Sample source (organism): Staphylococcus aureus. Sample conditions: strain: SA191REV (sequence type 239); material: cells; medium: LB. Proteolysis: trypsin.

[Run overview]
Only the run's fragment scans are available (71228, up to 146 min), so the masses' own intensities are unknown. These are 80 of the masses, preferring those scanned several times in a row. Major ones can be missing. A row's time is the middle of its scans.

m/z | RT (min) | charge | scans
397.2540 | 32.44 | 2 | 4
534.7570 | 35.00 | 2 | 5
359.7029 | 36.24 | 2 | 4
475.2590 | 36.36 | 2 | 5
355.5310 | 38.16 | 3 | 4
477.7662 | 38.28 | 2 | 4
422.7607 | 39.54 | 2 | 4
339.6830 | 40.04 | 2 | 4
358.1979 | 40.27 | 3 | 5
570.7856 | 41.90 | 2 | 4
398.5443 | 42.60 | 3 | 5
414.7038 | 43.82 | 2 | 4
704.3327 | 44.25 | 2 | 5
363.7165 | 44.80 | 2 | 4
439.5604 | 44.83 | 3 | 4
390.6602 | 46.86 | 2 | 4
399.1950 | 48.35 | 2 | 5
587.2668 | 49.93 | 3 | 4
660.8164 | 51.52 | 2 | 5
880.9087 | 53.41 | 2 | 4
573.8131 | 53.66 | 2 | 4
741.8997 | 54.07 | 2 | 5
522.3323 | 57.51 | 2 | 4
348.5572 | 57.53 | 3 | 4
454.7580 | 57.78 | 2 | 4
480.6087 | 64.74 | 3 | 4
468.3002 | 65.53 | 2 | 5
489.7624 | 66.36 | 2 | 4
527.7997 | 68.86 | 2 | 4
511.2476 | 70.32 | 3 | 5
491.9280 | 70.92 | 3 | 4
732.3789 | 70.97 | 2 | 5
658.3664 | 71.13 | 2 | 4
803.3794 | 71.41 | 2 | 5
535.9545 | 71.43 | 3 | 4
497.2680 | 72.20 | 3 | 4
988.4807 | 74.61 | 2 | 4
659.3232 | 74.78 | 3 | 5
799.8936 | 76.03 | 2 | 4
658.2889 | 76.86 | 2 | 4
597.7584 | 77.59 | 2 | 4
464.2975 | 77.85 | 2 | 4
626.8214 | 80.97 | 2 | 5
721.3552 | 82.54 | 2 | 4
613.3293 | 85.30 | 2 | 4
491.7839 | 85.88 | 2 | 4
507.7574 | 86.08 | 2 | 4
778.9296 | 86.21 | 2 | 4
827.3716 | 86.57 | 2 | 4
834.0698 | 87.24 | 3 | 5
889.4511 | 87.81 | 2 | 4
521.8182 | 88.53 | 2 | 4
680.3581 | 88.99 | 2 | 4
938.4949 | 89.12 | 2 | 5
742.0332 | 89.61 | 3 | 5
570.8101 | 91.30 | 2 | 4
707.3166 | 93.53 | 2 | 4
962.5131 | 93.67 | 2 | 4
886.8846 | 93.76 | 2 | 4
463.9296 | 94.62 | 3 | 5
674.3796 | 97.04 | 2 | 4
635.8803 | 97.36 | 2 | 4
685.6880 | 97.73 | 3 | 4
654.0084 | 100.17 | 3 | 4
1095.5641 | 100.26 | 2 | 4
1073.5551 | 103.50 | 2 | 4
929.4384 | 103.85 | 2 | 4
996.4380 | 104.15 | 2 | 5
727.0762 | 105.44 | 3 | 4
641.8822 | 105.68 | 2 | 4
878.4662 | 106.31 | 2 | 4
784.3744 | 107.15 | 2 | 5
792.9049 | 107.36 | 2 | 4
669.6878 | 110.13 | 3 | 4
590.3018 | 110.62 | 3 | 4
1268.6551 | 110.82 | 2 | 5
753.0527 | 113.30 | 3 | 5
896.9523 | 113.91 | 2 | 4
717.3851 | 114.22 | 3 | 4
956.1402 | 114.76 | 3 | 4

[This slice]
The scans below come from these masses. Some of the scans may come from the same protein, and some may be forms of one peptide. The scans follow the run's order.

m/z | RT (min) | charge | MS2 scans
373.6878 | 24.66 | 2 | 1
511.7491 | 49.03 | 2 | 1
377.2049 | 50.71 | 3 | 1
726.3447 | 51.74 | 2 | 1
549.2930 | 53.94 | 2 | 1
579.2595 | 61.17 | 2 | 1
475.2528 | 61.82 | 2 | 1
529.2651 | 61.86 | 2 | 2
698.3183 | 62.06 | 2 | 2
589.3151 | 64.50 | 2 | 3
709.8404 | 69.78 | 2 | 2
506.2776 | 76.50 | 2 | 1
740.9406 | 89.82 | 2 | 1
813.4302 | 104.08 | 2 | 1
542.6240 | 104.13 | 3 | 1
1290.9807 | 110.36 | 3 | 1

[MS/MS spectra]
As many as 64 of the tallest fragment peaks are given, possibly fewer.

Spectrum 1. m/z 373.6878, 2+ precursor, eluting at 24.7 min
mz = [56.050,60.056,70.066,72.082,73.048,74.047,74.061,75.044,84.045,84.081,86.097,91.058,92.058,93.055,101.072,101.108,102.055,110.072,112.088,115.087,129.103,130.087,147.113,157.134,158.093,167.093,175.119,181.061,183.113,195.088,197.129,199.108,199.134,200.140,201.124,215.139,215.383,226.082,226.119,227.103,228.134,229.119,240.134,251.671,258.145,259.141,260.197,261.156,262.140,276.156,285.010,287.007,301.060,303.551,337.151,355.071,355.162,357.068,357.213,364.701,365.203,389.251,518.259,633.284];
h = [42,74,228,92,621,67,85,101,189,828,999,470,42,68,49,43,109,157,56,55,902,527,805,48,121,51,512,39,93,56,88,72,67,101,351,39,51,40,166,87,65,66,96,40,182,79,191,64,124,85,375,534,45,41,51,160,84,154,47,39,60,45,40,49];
Possible identities: no confident match

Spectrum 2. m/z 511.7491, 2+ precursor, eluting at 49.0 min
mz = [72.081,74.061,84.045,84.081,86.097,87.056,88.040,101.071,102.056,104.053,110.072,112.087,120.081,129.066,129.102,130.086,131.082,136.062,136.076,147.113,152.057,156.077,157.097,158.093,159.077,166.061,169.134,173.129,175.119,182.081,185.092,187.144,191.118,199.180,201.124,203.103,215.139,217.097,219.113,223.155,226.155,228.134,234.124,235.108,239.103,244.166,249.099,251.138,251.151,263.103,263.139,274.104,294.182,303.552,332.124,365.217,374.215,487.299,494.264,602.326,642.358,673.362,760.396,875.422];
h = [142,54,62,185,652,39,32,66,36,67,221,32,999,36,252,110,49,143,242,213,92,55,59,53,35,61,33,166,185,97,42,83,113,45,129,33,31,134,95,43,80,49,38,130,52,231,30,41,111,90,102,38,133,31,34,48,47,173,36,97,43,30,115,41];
Possible identities: {"FDSADIQAR": "very strong"}
Ion assignments: 84.045 is imm. Q-NH3, 86.097 is imm. L/I, 88.040 is imm. D, 101.071 is imm. Q, 112.087 is imm. R-NH3, 120.081 is imm. F, 158.093 is y1-NH3, 175.119 is y1, 235.108 is a2, 263.103 is b2, 274.104 is DSA internal, 332.124 is b3-H2O, 374.215 is y3, 487.299 is y4, 602.326 is y5, 673.362 is y6, 760.396 is y7, 875.422 is y8

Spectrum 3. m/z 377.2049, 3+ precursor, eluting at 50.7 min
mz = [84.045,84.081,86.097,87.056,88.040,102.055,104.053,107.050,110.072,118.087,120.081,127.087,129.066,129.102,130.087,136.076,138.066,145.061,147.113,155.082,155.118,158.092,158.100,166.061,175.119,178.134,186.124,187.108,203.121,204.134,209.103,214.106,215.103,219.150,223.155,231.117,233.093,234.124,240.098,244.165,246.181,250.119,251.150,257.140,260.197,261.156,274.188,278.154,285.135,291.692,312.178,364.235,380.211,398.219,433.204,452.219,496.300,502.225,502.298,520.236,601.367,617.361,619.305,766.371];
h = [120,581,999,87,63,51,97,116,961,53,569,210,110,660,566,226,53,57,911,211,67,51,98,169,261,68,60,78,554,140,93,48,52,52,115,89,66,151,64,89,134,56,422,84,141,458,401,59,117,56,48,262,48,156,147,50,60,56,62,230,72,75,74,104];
Possible identities: {"ILHFVSGDGGK": "very strong"}
Ion assignments: 84.081 is imm. K-NH3, 86.097 is imm. L/I, 88.040 is imm. D, 110.072 is imm. H, 120.081 is imm. F, 129.102 is y1-H2O, 130.087 is y1-NH3, 145.061 is SG internal, 147.113 is y1, 186.124 is y2-H2O, 187.108 is y2-NH3, 204.134 is y2, 223.155 is LH-CO internal, 251.150 is LH internal, 257.140 is HF-CO internal, 261.156 is y3, 285.135 is HF internal, 364.235 is b3, 398.219 is LHF internal, 433.204 is y5, 452.219 is y9++, 502.225 is y6-H2O, 520.236 is y6, 619.305 is y7, 766.371 is y8

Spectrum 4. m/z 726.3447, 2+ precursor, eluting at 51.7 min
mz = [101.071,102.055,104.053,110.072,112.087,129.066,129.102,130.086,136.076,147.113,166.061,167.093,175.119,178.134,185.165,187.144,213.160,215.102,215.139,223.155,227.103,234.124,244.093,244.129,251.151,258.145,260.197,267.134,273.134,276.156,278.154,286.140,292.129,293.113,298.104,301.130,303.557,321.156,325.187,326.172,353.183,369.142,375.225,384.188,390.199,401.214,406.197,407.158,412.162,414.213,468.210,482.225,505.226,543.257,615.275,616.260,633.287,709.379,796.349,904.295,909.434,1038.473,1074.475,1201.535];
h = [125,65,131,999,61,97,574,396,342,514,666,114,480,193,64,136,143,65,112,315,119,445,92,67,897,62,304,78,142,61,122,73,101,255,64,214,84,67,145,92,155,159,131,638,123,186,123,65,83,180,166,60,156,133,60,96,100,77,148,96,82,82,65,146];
Possible identities: {"IHYELYQDNEK": "very strong"}
Ion assignments: 101.071 is imm. Q, 102.055 is imm. E, 110.072 is imm. H, 129.102 is y1-H2O, 130.086 is y1-NH3, 136.076 is imm. Y, 147.113 is y1, 223.155 is a2, 251.151 is b2, 258.145 is y2-H2O, 276.156 is y2, 390.199 is y3, 406.197 is YEL internal, 407.158 is YQD internal, 414.213 is b3, 505.226 is y4, 543.257 is b4, 615.275 is y5-H2O, 616.260 is y5-NH3, 633.287 is y5, 796.349 is y6, 909.434 is y7, 1038.473 is y8, 1201.535 is y9

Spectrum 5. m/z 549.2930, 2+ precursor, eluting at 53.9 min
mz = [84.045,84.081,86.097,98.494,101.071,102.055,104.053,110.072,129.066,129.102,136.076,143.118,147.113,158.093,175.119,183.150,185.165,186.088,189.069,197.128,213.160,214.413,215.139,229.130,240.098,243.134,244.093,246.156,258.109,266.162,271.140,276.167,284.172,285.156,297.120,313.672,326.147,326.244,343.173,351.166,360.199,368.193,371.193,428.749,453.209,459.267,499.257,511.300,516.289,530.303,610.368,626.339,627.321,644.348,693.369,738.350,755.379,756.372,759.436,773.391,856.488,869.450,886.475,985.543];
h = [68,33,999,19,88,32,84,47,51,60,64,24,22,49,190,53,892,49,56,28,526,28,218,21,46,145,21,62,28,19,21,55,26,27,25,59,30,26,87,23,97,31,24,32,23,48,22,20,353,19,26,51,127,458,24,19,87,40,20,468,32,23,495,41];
Possible identities: {"MGADIVLNHK": "very strong"}
Ion assignments: 84.081 is imm. K-NH3, 86.097 is imm. L/I, 104.053 is imm. M, 110.072 is imm. H, 129.102 is y1-H2O, 147.113 is y1, 189.069 is b2, 266.162 is y2-H2O, 284.172 is y2, 511.300 is y4, 610.368 is y5
Probably co-isolated: LVIEQGVNAR, charge 2, m/z 549.82; its peaks: 175.119 is y1, 213.160 is b2, 246.156 is y2, 326.244 is b3, 360.199 is y3, 459.267 is y4, 516.289 is y5, 644.348 is y6, 773.391 is y7, 886.475 is y8, 985.543 is y9

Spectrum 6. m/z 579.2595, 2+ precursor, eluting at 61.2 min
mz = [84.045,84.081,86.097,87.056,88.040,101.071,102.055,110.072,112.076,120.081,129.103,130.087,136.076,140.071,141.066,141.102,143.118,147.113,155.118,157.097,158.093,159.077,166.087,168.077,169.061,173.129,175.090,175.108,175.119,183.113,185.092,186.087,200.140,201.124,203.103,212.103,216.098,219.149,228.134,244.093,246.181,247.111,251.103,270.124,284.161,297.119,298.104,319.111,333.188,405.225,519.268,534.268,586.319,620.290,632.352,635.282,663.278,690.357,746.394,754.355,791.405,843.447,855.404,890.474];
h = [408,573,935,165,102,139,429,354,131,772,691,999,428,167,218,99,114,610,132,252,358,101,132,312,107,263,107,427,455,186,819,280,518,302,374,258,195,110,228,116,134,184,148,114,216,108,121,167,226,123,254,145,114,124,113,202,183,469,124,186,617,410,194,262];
Possible identities: {"NEFFGDSDVK": "moderate"}
Ion assignments: 84.045 is imm. E-H2O, 84.081 is imm. K-NH3, 87.056 is a1, 88.040 is imm. D, 102.055 is imm. E, 120.081 is imm. F, 129.103 is y1-H2O, 130.087 is y1-NH3, 147.113 is y1, 216.098 is a2, 244.093 is b2, 246.181 is y2, 620.290 is y6

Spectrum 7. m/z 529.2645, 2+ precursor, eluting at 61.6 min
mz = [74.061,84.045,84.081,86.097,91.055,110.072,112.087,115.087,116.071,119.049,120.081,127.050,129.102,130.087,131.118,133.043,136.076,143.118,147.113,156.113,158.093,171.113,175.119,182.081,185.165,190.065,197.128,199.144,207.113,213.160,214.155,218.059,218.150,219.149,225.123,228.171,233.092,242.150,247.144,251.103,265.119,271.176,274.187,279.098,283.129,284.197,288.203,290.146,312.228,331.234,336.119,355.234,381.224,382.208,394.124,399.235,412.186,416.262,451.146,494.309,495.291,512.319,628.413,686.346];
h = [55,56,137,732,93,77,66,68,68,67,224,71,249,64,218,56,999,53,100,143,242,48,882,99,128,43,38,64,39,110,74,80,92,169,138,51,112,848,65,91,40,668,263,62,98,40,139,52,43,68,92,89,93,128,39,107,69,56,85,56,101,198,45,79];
Possible identities: {"YDDYGIIAK": "very strong"}
Ion assignments: 84.081 is imm. K-NH3, 86.097 is imm. L/I, 129.102 is y1-H2O, 130.087 is y1-NH3, 136.076 is imm. Y, 147.113 is y1, 218.150 is y2, 251.103 is a2, 279.098 is b2, 284.197 is GII internal, 331.234 is y3, 336.119 is DYG internal, 355.234 is GIIA internal, 394.124 is b3, 451.146 is DDYG internal

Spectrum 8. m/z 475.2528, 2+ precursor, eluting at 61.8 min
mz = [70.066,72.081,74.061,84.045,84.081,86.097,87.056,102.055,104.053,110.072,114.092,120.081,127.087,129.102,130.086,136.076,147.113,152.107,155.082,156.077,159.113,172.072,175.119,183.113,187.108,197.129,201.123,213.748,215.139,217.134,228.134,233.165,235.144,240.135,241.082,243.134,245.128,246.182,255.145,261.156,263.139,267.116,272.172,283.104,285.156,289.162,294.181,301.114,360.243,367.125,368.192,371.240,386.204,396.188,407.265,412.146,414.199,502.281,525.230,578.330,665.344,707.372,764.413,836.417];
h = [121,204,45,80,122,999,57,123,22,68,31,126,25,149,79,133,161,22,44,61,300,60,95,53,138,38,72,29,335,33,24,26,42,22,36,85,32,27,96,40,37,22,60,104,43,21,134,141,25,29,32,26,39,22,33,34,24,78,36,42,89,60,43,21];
Possible identities: {"LEEGNLFK": "very strong"}
Ion assignments: 84.045 is imm. E-H2O, 84.081 is imm. K-NH3, 86.097 is imm. L/I, 87.056 is imm. N, 102.055 is imm. E, 120.081 is imm. F, 129.102 is y1-H2O, 130.086 is y1-NH3, 147.113 is y1, 215.139 is a2, 243.134 is b2, 261.156 is y4++, 283.104 is EGN-H2O internal, 285.156 is GNL internal, 294.181 is y2, 301.114 is EGN internal, 407.265 is y3, 414.199 is EGNL internal, 525.230 is b5-H2O, 578.330 is y5, 707.372 is y6, 836.417 is y7

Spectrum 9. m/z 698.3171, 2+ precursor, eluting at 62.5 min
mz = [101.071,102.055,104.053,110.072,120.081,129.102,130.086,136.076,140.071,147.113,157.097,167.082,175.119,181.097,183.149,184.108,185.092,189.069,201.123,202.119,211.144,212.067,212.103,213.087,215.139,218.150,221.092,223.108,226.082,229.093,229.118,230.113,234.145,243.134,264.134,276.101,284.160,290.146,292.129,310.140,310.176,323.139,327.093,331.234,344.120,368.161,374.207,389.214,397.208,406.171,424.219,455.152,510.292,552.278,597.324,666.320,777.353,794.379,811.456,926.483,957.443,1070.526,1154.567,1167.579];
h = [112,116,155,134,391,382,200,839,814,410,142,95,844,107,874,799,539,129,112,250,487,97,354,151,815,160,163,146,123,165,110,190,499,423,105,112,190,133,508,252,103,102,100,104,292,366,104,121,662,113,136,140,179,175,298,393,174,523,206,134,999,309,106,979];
Possible identities: {"MGSYQYEINYK": "moderate"}
Ion assignments: 101.071 is imm. Q, 102.055 is imm. E, 104.053 is imm. M, 129.102 is y1-H2O, 130.086 is y1-NH3, 136.076 is imm. Y, 147.113 is y1, 189.069 is b2, 276.101 is b3, 310.176 is y2, 424.219 is y3
Probably co-isolated: QTPLYQNYVDR, charge 2, m/z 698.85; its peaks: 175.119 is y1, 230.113 is b2, 290.146 is y2, 389.214 is y3, 552.278 is y4, 666.320 is y5, 794.379 is y6, 957.443 is y7, 1070.526 is y8, 1167.579 is y9

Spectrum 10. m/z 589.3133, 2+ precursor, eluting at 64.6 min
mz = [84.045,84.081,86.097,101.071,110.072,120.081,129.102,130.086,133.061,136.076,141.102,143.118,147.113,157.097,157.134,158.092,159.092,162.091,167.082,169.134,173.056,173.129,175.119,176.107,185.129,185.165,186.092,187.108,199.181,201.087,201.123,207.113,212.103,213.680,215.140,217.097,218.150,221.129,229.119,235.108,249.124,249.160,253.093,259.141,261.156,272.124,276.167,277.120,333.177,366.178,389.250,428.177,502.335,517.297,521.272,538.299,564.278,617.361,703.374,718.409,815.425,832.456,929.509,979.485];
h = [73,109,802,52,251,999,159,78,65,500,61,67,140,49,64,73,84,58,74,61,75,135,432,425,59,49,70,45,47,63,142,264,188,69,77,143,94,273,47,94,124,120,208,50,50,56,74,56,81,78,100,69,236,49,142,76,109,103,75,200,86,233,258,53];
Possible identities: {"VSILDEPYNK": "weak", "LTMTDINTIR": "very weak"}
Different peptides fit this precursor.
Ion assignments for the first candidate: 84.045 is imm. E-H2O, 84.081 is imm. K-NH3, 86.097 is imm. L/I, 129.102 is y1-H2O, 130.086 is y1-NH3, 136.076 is imm. Y, 147.113 is y1, 187.108 is b2, 261.156 is y2, 521.272 is y4

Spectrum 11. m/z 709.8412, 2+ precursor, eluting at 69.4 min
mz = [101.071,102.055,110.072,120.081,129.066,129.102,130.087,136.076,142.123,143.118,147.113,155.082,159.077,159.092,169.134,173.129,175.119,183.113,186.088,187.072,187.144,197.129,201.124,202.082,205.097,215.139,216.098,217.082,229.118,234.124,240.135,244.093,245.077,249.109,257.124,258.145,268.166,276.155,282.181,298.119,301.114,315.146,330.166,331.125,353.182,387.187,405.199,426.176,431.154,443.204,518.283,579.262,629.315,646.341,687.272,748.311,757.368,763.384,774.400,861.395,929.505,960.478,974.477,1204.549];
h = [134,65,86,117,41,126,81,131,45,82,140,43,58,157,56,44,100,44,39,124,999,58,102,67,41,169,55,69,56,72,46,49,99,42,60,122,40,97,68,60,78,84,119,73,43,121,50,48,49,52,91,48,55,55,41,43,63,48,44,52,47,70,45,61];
Possible identities: {"TLDEWQQIEEK": "very strong"}
Ion assignments: 101.071 is imm. Q, 102.055 is imm. E, 129.102 is y1-H2O, 130.087 is y1-NH3, 147.113 is y1, 159.092 is imm. W, 187.144 is a2, 197.129 is b2-H2O, 201.124 is LD-CO internal, 215.139 is b2, 217.082 is DE-CO internal, 229.118 is LD internal, 245.077 is DE internal, 257.124 is QQ internal, 258.145 is y2-H2O, 276.155 is y2, 315.146 is WQ internal, 330.166 is b3, 387.187 is y3-H2O, 405.199 is y3, 431.154 is DEW internal, 443.204 is WQQ internal, 518.283 is y4, 629.315 is y5-NH3, 646.341 is y5, 757.368 is y6-NH3, 774.400 is y6, 960.478 is y7, 1204.549 is y9

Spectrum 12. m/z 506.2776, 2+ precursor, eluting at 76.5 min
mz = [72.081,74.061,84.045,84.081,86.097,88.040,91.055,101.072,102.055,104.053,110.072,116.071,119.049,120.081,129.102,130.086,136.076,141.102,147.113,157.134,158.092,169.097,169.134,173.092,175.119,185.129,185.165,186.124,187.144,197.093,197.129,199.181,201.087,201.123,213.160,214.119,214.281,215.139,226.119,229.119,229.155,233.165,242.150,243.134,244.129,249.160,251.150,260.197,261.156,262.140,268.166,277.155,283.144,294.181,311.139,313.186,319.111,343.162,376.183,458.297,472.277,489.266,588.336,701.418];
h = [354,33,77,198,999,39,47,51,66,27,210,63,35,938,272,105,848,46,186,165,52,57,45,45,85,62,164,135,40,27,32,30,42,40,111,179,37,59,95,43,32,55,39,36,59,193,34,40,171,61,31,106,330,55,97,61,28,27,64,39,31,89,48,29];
Possible identities: {"FYIVLDNK": "very strong"}
Ion assignments: 72.081 is imm. V, 84.081 is imm. K-NH3, 86.097 is imm. L/I, 88.040 is imm. D, 120.081 is imm. F, 129.102 is y1-H2O, 130.086 is y1-NH3, 136.076 is imm. Y, 147.113 is y1, 185.165 is IV-CO internal, 201.123 is LD-CO internal, 213.160 is IV internal, 229.119 is LD internal, 244.129 is y2-NH3, 249.160 is YI-CO internal, 261.156 is y2, 277.155 is YI internal, 283.144 is a2, 311.139 is b2, 343.162 is LDN internal, 376.183 is y3, 489.266 is y4, 588.336 is y5, 701.418 is y6

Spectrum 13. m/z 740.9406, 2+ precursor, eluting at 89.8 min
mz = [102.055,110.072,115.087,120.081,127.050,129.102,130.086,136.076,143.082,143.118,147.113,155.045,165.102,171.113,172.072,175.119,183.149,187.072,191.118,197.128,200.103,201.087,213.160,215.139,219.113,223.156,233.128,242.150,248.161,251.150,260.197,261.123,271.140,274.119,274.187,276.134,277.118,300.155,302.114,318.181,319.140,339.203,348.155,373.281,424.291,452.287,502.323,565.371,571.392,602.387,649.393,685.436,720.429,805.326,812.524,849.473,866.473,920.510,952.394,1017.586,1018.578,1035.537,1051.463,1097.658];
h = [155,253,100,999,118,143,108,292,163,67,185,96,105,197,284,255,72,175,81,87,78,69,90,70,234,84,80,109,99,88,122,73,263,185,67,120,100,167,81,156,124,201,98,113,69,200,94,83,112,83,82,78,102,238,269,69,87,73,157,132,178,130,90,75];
Possible identities: {"AAQLGEVPIGAIITK": "strong"}
Ion assignments: 102.055 is imm. E, 115.087 is a2, 129.102 is y1-H2O, 130.086 is y1-NH3, 143.082 is b2, 147.113 is y1, 248.161 is y2, 271.140 is b3, 602.387 is y6, 812.524 is y8, 1097.658 is y11
Probably co-isolated: GNFQDAEAFELLK, charge 2, m/z 741.37; its peaks: 172.072 is b2, 260.197 is y2, 319.140 is b3, 373.281 is y3, 502.323 is y4, 649.393 is y5, 720.429 is y6, 849.473 is y7, 920.510 is y8, 1035.537 is y9

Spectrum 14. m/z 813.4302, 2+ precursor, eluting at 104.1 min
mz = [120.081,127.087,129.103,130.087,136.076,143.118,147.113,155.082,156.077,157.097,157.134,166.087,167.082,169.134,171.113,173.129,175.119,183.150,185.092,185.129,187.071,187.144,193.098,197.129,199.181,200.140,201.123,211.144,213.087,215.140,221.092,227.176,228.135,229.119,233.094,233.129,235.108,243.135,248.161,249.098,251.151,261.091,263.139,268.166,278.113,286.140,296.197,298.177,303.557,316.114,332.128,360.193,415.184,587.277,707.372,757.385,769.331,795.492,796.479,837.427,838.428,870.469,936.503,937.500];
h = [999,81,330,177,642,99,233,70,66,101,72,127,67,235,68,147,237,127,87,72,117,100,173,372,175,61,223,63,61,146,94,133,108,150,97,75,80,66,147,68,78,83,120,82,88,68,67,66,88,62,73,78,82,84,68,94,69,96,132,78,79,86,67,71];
Possible identities: {"EMALQHLIDEVVTK": "moderate", "VGEEVEIIGLHDTSK": "very weak"}
Different peptides fit this precursor.
Ion assignments for the first candidate: 129.103 is y1-H2O, 130.087 is y1-NH3, 147.113 is y1, 233.094 is a2, 248.161 is y2, 261.091 is b2, 332.128 is b3, 936.503 is b8, 937.500 is b8 isotope

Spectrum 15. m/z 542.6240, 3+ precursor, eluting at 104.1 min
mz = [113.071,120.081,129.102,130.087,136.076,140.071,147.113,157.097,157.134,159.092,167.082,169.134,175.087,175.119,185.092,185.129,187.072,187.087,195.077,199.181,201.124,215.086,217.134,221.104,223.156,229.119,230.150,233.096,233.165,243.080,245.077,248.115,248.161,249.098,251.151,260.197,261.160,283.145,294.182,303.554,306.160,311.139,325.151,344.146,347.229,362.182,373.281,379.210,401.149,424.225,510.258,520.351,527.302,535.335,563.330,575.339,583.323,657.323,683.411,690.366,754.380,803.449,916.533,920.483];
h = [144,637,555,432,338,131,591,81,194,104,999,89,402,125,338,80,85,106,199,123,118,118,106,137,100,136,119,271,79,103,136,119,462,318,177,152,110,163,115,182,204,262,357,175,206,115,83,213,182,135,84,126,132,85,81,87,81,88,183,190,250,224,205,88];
Possible identities: {"EMALQHLIDEVVTK": "very strong"}
Ion assignments: 129.102 is y1-H2O, 130.087 is y1-NH3, 147.113 is y1, 230.150 is y2-H2O, 233.096 is a2, 243.080 is b2-H2O, 248.161 is y2, 344.146 is DEV internal, 347.229 is y3, 379.210 is LQH internal, 527.302 is y9++, 575.339 is y5, 690.366 is y6, 803.449 is y7, 916.533 is y8

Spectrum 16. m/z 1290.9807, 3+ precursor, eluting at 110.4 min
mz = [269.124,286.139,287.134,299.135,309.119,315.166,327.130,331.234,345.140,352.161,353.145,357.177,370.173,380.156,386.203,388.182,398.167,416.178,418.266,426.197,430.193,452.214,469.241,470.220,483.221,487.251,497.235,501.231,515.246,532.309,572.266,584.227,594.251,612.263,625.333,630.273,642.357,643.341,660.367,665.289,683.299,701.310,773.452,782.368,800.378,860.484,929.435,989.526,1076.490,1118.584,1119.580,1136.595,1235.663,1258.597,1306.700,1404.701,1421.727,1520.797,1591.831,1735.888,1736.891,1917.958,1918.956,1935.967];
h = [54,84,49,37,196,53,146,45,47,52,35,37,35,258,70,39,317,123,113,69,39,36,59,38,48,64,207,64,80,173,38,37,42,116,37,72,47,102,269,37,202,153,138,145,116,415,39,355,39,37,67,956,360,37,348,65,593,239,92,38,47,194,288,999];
Possible identities: not identified

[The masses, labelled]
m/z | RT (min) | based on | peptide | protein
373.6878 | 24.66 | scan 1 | no label | -
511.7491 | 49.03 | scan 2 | FDSADIQAR | Phage membrane protein (A0A6B3IP87)
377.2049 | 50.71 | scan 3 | ILHFVSGDGGK | ywiB
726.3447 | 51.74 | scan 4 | IHYELYQDNEK | ywiB
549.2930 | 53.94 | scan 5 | MGADIVLNHK | SAV2186
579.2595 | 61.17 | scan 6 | NEFFGDSDVK (uncertain) | PepSY-associated TM helix family protein (A0AAN1ZN25), if the peptide is right
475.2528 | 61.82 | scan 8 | LEEGNLFK | SAV2186
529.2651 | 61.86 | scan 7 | YDDYGIIAK | PepSY-associated TM helix family protein (A0AAN1ZN25)
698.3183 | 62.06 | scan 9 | MGSYQYEINYK (uncertain) | ywiB, if the peptide is right
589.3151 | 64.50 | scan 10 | VSILDEPYNK (only a guess) | PepSY-associated TM helix family protein (A0AAN1ZN25), if the peptide is right
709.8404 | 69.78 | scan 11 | TLDEWQQIEEK | mraZ
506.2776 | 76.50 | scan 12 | FYIVLDNK | Phage membrane protein (A0A6B3IP87)
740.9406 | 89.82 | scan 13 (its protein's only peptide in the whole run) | AAQLGEVPIGAIITK | tadA (rests on one peptide)
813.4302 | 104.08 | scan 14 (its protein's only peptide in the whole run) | EMALQHLIDEVVTK (uncertain) | YlbF family regulator (A0AB73FPJ2), if the peptide is right (rests on one peptide)
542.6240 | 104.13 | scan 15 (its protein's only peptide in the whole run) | EMALQHLIDEVVTK | YlbF family regulator (A0AB73FPJ2) (rests on one peptide)
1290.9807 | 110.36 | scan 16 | no label | -

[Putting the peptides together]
- Scans 2 and 12: 2 peptides of Phage membrane protein (G0004_09130, A0A6B3IP87). These scans cover residues 68-75 and 89-97 of its 131 residues.
- Scans 3 and 4: 2 peptides of Putative beta-barrel protein YwiB (ywiB, A0A6K2LSB2). These scans cover residues 100-110 and 113-123 of its 138 residues. Scan 9 may belong here too.
- Scans 5 and 8: 2 peptides of Zinc-type alcohol dehydrogenase-like protein SAV2186 (SAV2186, P63475). These scans cover residues 12-19 and 192-201 of its 335 residues.